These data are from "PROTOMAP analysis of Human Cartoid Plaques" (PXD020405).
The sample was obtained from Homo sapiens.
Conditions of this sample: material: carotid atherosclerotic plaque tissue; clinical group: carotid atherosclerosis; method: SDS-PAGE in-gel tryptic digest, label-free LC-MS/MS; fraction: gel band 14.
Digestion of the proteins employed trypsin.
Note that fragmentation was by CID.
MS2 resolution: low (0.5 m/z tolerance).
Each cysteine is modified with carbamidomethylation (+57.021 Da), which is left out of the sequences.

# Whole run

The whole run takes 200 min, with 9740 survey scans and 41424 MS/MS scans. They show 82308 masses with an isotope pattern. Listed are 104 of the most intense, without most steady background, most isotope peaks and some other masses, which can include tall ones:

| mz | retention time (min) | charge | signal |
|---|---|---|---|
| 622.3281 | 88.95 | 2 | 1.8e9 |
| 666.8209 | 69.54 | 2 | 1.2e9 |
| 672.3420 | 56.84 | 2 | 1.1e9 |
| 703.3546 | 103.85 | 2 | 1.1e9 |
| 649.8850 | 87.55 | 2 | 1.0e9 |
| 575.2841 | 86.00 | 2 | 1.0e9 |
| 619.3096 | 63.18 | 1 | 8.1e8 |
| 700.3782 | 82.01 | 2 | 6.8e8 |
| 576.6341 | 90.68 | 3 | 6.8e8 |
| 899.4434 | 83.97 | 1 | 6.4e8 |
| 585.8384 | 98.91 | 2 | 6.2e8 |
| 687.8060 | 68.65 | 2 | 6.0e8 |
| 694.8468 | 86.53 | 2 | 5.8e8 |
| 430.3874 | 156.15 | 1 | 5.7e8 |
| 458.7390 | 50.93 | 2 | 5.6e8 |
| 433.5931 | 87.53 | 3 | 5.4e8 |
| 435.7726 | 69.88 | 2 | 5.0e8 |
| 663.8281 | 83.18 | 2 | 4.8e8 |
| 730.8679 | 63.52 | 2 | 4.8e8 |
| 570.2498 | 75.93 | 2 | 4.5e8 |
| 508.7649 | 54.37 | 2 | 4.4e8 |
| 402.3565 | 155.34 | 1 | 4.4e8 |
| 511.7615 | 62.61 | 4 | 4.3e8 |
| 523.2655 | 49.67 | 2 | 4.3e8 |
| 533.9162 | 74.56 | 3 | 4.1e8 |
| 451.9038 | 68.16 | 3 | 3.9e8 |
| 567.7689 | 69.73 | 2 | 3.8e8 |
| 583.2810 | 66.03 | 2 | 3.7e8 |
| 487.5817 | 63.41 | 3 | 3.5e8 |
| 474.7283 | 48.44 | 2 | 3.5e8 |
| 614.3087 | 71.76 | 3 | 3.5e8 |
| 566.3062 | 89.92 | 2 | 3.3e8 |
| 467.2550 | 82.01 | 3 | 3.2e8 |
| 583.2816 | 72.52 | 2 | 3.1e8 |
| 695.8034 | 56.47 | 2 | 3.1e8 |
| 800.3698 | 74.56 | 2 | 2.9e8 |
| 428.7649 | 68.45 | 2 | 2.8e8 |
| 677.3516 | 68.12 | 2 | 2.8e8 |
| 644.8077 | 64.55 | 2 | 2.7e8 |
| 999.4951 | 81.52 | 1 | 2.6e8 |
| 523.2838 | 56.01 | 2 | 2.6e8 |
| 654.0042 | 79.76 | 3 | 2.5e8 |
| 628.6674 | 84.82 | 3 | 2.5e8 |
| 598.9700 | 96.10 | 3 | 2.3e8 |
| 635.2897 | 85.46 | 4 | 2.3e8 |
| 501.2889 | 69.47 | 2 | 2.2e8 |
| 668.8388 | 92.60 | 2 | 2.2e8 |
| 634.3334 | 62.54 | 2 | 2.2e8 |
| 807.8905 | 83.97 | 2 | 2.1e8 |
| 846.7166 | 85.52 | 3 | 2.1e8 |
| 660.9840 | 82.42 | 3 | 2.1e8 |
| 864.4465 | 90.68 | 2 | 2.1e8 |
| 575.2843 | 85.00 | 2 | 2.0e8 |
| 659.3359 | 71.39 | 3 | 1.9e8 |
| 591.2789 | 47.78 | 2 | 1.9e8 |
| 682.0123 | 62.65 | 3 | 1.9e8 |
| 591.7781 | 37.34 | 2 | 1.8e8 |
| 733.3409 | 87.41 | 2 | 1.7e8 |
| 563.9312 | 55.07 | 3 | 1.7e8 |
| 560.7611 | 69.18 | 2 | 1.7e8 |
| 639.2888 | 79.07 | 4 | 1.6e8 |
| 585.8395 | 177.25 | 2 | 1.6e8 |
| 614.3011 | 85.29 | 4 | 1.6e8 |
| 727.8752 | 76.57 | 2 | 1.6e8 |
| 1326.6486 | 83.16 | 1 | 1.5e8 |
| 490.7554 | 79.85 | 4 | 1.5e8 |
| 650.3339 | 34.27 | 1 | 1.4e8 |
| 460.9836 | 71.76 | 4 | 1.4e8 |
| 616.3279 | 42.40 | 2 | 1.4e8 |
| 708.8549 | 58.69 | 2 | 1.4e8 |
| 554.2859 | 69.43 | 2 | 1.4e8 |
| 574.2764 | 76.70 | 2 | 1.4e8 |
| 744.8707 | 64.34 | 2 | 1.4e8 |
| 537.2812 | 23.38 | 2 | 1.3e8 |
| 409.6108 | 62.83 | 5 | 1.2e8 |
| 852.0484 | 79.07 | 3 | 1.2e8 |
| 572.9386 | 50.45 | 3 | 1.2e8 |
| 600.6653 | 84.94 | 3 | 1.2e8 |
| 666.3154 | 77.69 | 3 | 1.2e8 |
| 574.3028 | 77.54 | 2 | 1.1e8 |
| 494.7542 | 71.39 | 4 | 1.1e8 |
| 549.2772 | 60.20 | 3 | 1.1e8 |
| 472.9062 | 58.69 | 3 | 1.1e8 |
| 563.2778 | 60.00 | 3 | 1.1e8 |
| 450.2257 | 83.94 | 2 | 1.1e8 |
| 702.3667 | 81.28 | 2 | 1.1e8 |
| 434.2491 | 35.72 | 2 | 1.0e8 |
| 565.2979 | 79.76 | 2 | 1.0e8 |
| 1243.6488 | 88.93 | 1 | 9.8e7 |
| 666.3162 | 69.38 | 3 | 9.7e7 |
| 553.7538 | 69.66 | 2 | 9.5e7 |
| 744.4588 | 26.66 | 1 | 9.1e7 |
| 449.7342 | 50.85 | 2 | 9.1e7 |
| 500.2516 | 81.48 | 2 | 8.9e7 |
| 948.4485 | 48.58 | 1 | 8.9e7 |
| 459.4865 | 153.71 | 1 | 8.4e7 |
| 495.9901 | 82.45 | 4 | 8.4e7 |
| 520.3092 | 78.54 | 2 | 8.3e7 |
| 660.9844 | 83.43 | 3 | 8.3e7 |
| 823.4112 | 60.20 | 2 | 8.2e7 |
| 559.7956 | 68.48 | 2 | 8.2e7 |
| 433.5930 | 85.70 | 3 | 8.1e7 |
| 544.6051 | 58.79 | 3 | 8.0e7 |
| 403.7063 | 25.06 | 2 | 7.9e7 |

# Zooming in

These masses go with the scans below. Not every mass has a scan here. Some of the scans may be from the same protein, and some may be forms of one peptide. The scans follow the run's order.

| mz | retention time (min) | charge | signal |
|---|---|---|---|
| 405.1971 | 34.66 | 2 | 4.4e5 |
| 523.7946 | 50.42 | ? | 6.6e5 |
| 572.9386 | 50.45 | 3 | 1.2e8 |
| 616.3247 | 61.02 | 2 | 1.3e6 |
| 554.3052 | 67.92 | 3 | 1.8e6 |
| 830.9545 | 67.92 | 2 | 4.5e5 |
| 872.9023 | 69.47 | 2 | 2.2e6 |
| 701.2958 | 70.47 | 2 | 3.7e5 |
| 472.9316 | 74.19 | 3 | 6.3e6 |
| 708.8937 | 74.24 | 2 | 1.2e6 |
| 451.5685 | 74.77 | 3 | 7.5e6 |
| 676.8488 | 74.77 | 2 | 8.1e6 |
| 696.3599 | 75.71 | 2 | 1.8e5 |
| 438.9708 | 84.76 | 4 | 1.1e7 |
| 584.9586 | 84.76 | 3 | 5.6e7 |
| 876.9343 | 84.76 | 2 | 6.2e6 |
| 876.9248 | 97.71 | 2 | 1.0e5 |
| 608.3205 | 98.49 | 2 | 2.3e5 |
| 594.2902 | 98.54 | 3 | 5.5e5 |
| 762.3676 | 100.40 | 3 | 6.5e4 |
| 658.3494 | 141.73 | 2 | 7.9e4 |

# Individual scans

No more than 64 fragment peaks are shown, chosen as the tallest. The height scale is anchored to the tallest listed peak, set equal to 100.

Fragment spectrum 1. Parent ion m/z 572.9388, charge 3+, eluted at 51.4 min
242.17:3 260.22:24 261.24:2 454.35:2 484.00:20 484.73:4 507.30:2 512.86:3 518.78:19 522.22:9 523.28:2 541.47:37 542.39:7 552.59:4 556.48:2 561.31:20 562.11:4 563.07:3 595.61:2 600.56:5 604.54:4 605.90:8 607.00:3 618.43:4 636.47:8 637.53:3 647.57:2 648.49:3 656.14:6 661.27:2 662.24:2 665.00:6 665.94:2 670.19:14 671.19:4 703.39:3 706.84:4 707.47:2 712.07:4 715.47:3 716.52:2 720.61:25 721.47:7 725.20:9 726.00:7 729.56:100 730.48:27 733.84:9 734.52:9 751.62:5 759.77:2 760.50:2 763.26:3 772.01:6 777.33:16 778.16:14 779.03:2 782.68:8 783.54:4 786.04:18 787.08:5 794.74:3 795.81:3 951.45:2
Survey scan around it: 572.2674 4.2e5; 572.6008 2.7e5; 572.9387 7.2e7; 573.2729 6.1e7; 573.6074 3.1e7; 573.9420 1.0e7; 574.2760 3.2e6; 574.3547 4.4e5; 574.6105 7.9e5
Rank 1: YSQKEDRYEEEIK
Chance of being right: 0.99
Next best: n/a
From: Tropomyosin alpha-1 chain (TPM1, P09493)
Peaks accounted for: 260.22 y2; 484.00 y7++; 507.30 b4; 541.47 y8++; 600.56 b9++; 605.90 y9++; 618.43 b5-H2O; 636.47 b5; 637.53 b5 M+1; 665.00 b10++; 670.19 y10++; 720.61 b11-H2O++; 725.20 y11-H2O++; 729.56 b11++; 733.84 y11++; 786.04 b12++

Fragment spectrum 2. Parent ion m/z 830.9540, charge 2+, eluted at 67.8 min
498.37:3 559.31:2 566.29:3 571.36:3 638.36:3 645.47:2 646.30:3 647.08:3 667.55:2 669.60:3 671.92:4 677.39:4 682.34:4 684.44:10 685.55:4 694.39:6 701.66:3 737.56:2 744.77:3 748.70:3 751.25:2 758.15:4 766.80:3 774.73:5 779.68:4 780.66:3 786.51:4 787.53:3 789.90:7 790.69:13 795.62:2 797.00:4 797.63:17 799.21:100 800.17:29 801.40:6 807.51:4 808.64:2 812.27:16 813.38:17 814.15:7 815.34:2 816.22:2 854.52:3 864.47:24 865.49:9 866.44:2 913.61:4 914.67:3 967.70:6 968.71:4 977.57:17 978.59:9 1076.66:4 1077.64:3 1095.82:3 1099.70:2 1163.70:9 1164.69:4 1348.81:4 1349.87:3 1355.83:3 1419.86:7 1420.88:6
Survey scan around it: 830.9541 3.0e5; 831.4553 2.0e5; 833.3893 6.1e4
Rank 1: LKAGQSVIGLQM[+15.9949]GTNK
Chance of being right: 0.99
Next best: n/a
From: Calponin-3 (CNN3, Q15417)
Peaks accounted for: 498.37 b5; 566.29 y5; 667.55 b7-NH3; 677.39 y6-NH3; 684.44 b7; 685.55 b7 M+1; 694.39 y6; 797.63 b8; 807.51 y7; 808.64 y7 M+1; 854.52 b9; 864.47 y8; 865.49 y8 M+1; 967.70 b10; 968.71 b10 M+1; 977.57 y9; 978.59 y9 M+1; 1076.66 y10; 1095.82 b11; 1163.70 y11; 1164.69 y11 M+1; 1348.81 y13; 1349.87 y13 M+1; 1419.86 y14; 1420.88 y14 M+1

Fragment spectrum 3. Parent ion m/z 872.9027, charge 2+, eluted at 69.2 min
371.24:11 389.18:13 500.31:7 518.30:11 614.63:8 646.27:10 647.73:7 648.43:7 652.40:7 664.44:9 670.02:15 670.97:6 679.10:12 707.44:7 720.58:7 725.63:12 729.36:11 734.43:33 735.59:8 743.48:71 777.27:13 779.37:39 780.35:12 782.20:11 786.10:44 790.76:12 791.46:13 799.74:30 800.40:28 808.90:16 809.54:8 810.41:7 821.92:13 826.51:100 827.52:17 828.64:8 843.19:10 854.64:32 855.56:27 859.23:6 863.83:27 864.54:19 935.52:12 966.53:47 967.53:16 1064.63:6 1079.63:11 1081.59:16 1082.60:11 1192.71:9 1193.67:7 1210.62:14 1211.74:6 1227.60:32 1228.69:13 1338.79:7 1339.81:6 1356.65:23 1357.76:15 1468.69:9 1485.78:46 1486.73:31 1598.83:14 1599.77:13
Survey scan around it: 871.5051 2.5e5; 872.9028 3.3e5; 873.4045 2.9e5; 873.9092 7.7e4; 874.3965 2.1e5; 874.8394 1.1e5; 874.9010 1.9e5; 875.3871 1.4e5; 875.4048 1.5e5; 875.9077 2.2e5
Compared with scan 1, the neutral mass is about 28.00 Da heavier. Shifted by that mass, divided by the ion's charge: that scan's b5 to 664.44, b10++ to 679.10, b11++ to 743.48.
Rank 1: [+27.9949]-YSQKEDRYEEEIK
Chance of being right: 0.90
Next best: n/a
From: Tropomyosin alpha-1 chain (TPM1, P09493)
Peaks accounted for: 371.24 y3-H2O; 389.18 b3-H2O; 500.31 y4-H2O; 518.30 y4 or b4-NH3; 646.27 b5-H2O; 664.44 b5; 670.02 y10++ or b10-H2O++; 679.10 b10++; 743.48 b11++; 779.37 b6; 780.35 b6 M+1; 863.83 p-H2O++; 935.52 b7; 966.53 y7; 967.53 y7 M+1; 1064.63 y8-NH3; 1081.59 y8; 1082.60 y8 M+1; 1192.71 y9-H2O; 1210.62 y9; 1211.74 y9 M+1; 1227.60 b9; 1228.69 b9 M+1; 1338.79 y10; 1339.81 y10 M+1; 1356.65 b10; 1357.76 b10 M+1; 1468.69 b11-NH3; 1485.78 b11; 1486.73 b11 M+1; 1598.83 b12; 1599.77 b12 M+1

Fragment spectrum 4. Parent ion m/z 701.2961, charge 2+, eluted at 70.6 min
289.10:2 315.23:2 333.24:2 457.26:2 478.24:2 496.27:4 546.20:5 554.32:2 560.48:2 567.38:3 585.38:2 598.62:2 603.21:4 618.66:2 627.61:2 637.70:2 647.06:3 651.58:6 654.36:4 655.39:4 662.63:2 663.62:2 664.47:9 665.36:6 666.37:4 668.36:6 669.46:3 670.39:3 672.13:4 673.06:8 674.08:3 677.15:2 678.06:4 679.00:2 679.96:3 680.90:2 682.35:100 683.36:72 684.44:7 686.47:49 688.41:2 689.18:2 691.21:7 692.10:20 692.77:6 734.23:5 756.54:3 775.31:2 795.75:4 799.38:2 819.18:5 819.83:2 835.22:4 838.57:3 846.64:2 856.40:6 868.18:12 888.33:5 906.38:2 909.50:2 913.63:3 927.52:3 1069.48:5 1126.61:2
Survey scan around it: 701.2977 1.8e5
Rank 1: [+27.9949]-CASQAGMTAYGTR
Chance of being right: 0.85
Next best: n/a
From: Calponin-3 (CNN3, Q15417)
Peaks accounted for: 315.23 y3-H2O; 496.27 y4; 546.20 b5; 567.38 y5; 603.21 b6; 668.36 y6; 669.46 y6 M+1; 692.10 p-H2O++; 734.23 b7; 835.22 b8; 856.40 y8; 888.33 b9-H2O; 906.38 b9; 927.52 y9; 1069.48 b10

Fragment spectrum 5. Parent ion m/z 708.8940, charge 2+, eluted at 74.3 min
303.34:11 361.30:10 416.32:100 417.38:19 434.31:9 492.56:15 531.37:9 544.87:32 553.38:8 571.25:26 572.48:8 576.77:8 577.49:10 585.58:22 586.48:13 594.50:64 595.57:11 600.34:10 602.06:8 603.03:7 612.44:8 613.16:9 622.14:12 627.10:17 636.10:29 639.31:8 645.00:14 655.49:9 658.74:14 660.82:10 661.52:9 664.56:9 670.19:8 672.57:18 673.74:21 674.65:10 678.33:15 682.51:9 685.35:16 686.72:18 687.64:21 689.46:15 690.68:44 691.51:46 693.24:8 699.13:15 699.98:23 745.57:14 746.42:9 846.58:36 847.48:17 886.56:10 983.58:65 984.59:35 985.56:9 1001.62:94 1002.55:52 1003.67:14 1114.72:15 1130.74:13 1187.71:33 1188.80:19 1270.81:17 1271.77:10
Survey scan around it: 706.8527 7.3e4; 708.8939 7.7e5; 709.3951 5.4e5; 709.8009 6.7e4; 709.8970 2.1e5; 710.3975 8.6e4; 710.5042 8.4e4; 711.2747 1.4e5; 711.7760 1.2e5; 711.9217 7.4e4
Rank 1: TKGFHTTIDIGVK
Chance of being right: 0.99
Next best: n/a
From: Calponin-3 (CNN3, Q15417)
Peaks accounted for: 303.34 y3; 416.32 y4; 434.31 b4; 492.56 y9++ or b9-H2O++; 531.37 y5; 553.38 b5-H2O; 571.25 b5; 594.50 y11++; 636.10 b12++; 658.74 y12++; 699.98 p-H2O++; 745.57 y7; 846.58 y8; 847.48 y8 M+1; 886.56 b8; 983.58 y9; 984.59 y9 M+1; 1001.62 b9; 1002.55 b9 M+1; 1114.72 b10; 1130.74 y10; 1187.71 y11; 1188.80 y11 M+1; 1270.81 b12; 1271.77 b12 M+1

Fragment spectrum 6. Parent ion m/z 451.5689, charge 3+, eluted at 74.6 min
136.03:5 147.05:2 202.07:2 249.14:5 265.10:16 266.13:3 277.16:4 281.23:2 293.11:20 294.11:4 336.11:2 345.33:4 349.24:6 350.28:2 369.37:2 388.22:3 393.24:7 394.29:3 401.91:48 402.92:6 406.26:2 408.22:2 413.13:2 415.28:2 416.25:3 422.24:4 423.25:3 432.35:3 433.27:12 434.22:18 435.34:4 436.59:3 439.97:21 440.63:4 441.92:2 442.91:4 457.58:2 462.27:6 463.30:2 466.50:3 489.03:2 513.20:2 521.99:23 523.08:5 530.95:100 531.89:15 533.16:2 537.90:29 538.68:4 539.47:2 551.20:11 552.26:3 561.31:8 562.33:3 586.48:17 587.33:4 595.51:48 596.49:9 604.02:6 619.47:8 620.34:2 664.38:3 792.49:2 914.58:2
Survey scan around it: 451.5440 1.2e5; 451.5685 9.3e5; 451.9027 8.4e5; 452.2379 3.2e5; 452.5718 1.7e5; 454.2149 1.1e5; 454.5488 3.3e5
Rank 1: YEEEIKVLSDK
Chance of being right: 0.99
Next best: n/a
From: Tropomyosin alpha-1 chain (TPM1, P09493)
Peaks accounted for: 265.10 a2; 281.23 y5++; 293.11 b2; 345.33 y6++; 349.24 y3; 401.91 y7++; 422.24 b3; 462.27 y4; 463.30 y4 M+1; 466.50 y8++; 521.99 y9-H2O++; 530.95 y9++; 551.20 b4; 552.26 b4 M+1; 561.31 y5; 562.33 y5 M+1; 586.48 y10-H2O++; 595.51 y10++; 664.38 b5; 792.49 b6

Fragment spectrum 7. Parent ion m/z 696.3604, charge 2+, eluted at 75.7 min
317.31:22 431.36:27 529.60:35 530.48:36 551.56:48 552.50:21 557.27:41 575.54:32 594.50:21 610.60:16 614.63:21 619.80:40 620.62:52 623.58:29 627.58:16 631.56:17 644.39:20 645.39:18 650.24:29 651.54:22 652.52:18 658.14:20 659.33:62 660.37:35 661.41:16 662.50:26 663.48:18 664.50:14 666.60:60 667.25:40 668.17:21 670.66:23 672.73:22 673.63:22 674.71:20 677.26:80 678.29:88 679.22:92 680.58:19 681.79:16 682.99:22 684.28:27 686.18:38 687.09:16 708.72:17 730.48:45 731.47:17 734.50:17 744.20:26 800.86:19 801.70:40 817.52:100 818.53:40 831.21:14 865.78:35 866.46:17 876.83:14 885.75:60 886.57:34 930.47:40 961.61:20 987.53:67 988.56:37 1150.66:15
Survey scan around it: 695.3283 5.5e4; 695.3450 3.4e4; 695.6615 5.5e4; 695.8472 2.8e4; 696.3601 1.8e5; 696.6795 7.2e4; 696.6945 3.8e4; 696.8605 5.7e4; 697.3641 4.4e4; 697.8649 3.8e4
Rank 1: GPSYGLSAEVK[+42.0106]NK
Chance of being right: 0.80
Next best: GPSYGLSAEVKNK[+42.0106] (prob. 0.05)
From: Calponin-3 (CNN3, Q15417)
Peaks accounted for under the best match: 431.36 y3; 530.48 y4; 575.54 b6; 644.39 b7-H2O; 659.33 y5; 660.37 y5 M+1; 662.50 b7; 730.48 y6; 731.47 y6 M+1; 817.52 y7; 818.53 y7 M+1; 930.47 y8; 961.61 b10; 987.53 y9; 988.56 y9 M+1; 1150.66 y10

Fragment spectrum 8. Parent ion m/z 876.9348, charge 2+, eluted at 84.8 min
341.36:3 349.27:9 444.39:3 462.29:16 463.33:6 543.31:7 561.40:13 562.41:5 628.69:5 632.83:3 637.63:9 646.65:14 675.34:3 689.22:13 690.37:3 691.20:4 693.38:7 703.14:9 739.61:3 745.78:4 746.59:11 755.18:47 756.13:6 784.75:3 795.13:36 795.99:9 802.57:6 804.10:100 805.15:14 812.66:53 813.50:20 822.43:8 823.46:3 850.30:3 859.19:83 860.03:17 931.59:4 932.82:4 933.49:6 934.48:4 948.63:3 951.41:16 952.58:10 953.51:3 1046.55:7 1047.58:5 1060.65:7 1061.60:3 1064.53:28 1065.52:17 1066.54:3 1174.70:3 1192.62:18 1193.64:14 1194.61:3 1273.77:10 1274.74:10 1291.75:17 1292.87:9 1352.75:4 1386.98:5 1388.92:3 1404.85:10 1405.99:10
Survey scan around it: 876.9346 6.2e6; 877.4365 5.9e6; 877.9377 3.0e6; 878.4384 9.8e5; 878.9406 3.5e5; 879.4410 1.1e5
Compared with scan 6, this peptide measures about 400.17 Da heavier. Recurring here: scan 6's y3, y4 and y5. Moved by the same mass: scan 6's b2 to 693.38 (b5 here), b3 to 822.43 (b6 here), b4 to 951.41 (b7 here), b5 to 1064.53 (b8 here), b6 to 1192.62 (b9 here).
Rank 1: EDRYEEEIKVLSDK
Chance of being right: 0.99
Next best: n/a
From: Tropomyosin alpha-1 chain (TPM1, P09493)
Peaks accounted for: 349.27 y3; 444.39 y4-H2O; 462.29 y4; 463.33 y4 M+1; 543.31 y5-H2O; 561.40 y5; 562.41 y5 M+1; 646.65 b10++; 675.34 b5-H2O; 693.38 b5; 703.14 b11++; 755.18 y12++; 795.13 b13-H2O++; 802.57 y7; 804.10 b13++; 812.66 y13++; 822.43 b6; 823.46 b6 M+1; 931.59 y8; 933.49 b7-H2O; 951.41 b7; 952.58 b7 M+1; 1046.55 b8-H2O; 1060.65 y9; 1061.60 y9 M+1; 1064.53 b8; 1065.52 b8 M+1; 1174.70 b9-H2O; 1192.62 b9; 1193.64 b9 M+1; 1273.77 b10-H2O; 1274.74 b10-NH3; 1291.75 b10; 1292.87 b10 M+1; 1352.75 y11; 1404.85 b11; 1405.99 b11 M+1

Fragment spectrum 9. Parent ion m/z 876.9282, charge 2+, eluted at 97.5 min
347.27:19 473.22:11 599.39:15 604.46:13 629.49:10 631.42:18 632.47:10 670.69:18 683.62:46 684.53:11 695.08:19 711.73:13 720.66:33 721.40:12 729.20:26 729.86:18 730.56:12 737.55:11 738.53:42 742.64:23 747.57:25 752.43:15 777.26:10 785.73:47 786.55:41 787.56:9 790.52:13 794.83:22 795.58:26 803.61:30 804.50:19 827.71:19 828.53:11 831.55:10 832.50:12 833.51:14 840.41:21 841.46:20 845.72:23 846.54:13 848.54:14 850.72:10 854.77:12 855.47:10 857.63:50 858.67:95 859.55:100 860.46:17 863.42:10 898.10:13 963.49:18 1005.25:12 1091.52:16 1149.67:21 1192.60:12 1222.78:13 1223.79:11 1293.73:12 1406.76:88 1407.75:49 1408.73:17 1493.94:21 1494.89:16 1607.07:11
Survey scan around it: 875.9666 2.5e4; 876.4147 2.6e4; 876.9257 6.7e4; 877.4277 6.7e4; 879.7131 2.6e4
Rank 1: MQTDKPFDQTTISLQ
Chance of being right: 0.99
Next best: n/a
From: Calponin-3 (CNN3, Q15417)
Peaks accounted for: 347.27 y3; 604.46 b5; 738.53 y13-H2O++ or b13-H2O++; 747.57 y13++ or b13++; 790.52 y7; 831.55 b7-NH3; 848.54 b7; 963.49 b8; 1091.52 b9; 1149.67 y10; 1192.60 b10; 1293.73 b11; 1406.76 b12; 1407.75 b12 M+1

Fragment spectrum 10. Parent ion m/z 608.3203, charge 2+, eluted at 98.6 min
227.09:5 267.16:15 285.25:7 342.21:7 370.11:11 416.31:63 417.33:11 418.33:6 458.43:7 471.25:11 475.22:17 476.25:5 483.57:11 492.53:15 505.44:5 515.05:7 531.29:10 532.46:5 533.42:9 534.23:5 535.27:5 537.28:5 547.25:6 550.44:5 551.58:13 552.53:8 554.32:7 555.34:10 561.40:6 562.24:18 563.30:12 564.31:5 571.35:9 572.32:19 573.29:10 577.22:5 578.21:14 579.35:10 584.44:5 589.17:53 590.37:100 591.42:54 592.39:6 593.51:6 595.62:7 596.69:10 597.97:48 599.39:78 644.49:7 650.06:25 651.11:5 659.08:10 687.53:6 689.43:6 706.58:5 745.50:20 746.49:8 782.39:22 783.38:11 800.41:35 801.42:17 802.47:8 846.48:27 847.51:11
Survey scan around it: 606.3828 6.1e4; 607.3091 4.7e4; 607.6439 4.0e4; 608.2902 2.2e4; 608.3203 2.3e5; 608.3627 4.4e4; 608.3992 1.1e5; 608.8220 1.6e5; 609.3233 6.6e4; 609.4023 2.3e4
Compared with scan 5, the neutral mass is about 201.15 Da lighter. The peaks in common include that scan's y4, y5, y7 and y8. Shifted by that mass: scan 5's b5 to 370.11 (b3 here), b9 to 800.41 (b7 here).
Rank 1: [+27.9949]-GFHTTIDIGVK
Chance of being right: 0.80
Next best: n/a
From: Calponin-3 (CNN3, Q15417), if the peptide is right
Peaks accounted for: 285.25 y3-H2O; 342.21 a3; 370.11 b3; 416.31 y4; 417.33 y4 M+1; 471.25 b4; 492.53 y9++; 531.29 y5; 554.32 b5-H2O; 572.32 b5; 573.29 b5 M+1; 599.39 p-H2O++; 644.49 y6; 745.50 y7; 746.49 y7 M+1; 782.39 b7-H2O; 783.38 b7-H2O M+1; 800.41 b7; 801.42 b7 M+1; 846.48 y8; 847.51 y8 M+1

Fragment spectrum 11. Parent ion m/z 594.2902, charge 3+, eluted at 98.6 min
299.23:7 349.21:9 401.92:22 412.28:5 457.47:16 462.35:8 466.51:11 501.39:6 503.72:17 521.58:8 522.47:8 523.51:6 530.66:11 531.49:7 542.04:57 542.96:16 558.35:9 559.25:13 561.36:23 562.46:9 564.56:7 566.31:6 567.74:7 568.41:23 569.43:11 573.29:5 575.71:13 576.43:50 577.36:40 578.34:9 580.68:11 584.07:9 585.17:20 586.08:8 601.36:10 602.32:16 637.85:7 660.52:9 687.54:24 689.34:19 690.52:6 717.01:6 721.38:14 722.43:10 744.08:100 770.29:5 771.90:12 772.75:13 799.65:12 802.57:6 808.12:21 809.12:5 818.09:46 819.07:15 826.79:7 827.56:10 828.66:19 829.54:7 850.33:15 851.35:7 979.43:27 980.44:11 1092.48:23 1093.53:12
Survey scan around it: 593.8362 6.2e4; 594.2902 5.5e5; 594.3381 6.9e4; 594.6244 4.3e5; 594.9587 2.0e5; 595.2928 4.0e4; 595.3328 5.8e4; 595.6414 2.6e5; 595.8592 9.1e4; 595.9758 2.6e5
Rank 1: unidentified

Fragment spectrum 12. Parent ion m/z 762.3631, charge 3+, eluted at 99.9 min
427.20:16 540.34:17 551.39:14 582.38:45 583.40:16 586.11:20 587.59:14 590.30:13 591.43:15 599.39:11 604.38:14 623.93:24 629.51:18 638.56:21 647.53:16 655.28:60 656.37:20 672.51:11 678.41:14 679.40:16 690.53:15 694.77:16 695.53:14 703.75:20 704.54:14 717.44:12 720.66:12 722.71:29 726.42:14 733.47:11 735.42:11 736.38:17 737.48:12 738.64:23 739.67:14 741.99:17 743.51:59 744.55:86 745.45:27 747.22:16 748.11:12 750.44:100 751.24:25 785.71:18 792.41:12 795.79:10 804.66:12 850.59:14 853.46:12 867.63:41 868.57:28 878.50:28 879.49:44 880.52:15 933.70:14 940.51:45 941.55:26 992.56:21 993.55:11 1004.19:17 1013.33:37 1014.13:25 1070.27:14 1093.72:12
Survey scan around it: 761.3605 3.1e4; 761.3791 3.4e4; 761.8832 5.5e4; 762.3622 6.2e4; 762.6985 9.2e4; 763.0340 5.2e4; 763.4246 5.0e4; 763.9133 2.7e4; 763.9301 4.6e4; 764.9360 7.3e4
Rank 1: MQTDKPFDQTTISLQMGTN[+0.9840]K
Chance of being right: 0.90
Next best: MQTDKPFDQTTISLQ[+0.9840]MGTNK (prob. 0.05)
From: Calponin-3 (CNN3, Q15417)
Peaks accounted for under the best match: 551.39 y5; 647.53 b11++; 679.40 y6; 703.75 b12++; 792.41 y7; 867.63 b15++; 879.49 y8; 880.52 y8 M+1; 933.70 b16++; 992.56 y9; 993.55 y9 M+1; 1013.33 y18++; 1070.27 b19++

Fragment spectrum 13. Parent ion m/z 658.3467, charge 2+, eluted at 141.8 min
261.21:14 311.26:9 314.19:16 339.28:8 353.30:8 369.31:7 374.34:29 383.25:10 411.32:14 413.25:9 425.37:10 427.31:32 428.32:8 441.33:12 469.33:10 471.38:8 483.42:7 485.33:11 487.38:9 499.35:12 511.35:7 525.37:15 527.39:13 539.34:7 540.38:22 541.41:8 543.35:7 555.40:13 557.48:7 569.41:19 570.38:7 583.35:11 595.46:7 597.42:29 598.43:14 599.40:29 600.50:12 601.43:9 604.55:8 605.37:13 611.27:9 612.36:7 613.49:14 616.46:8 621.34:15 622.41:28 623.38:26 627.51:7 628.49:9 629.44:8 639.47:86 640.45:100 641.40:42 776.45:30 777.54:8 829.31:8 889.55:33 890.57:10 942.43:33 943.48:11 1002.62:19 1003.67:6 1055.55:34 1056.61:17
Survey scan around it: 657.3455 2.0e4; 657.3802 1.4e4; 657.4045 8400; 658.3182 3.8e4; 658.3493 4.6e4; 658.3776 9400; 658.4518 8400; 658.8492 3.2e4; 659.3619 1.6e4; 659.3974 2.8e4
Rank 1: [+27.9949]-DGIILCELINK
Chance of being right: 0.90
Next best: n/a
From: Calponin-3 (CNN3, Q15417)
Peaks accounted for: 261.21 y2; 314.19 b3; 374.34 y3; 427.31 b4; 428.32 b4 M+1; 469.33 y4-H2O; 487.38 y4; 540.38 b5; 541.41 b5 M+1; 599.40 y5-NH3; 600.50 y5-NH3 M+1; 616.46 y5; 776.45 y6; 777.54 y6 M+1; 829.31 b7; 889.55 y7; 890.57 y7 M+1; 942.43 b8; 943.48 b8 M+1; 1002.62 y8; 1003.67 y8 M+1; 1055.55 b9; 1056.61 b9 M+1

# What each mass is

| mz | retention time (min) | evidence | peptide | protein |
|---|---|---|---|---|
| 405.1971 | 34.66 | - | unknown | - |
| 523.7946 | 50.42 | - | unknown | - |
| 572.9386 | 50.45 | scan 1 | YSQKEDRYEEEIK | TPM1 |
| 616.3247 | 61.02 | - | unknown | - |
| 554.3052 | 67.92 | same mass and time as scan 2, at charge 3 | LKAGQSVIGLQM[+15.9949]GTNK | CNN3 |
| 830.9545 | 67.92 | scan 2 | LKAGQSVIGLQM[+15.9949]GTNK | CNN3 |
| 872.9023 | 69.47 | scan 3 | [+27.9949]-YSQKEDRYEEEIK | TPM1 |
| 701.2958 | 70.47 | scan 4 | [+27.9949]-CASQAGMTAYGTR | CNN3 |
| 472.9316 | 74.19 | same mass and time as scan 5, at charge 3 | TKGFHTTIDIGVK | CNN3 |
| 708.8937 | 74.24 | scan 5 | TKGFHTTIDIGVK | CNN3 |
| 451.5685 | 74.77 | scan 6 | YEEEIKVLSDK | TPM1 |
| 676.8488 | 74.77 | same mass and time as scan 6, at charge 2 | YEEEIKVLSDK | TPM1 |
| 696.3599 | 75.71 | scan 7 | GPSYGLSAEVK[+42.0106]NK (site uncertain) | CNN3 |
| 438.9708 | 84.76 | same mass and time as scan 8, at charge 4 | EDRYEEEIKVLSDK | TPM1 |
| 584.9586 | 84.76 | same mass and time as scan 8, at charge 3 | EDRYEEEIKVLSDK | TPM1 |
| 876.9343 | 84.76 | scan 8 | EDRYEEEIKVLSDK | TPM1 |
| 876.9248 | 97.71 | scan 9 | MQTDKPFDQTTISLQ | CNN3 |
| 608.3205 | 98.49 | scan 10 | [+27.9949]-GFHTTIDIGVK (uncertain) | CNN3, if the peptide is right |
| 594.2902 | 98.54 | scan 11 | unknown | - |
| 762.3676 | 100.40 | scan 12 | MQTDKPFDQTTISLQMGTN[+0.9840]K (site uncertain) | CNN3 |
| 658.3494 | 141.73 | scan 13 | [+27.9949]-DGIILCELINK | CNN3 |

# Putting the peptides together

- Scans 1, 3, 6 and 8: 3 peptides of Tropomyosin alpha-1 chain (TPM1, P09493). These scans cover residues 214-231 of its 284 residues.
- Scans 2, 4, 5, 7, 9, 12 and 13: 7 peptides of Calponin-3 (CNN3, Q15417). These scans cover residues 7-19, 54-64, 131-143, 157-185 and 193-212 of its 329 residues. Scan 10 may belong here too.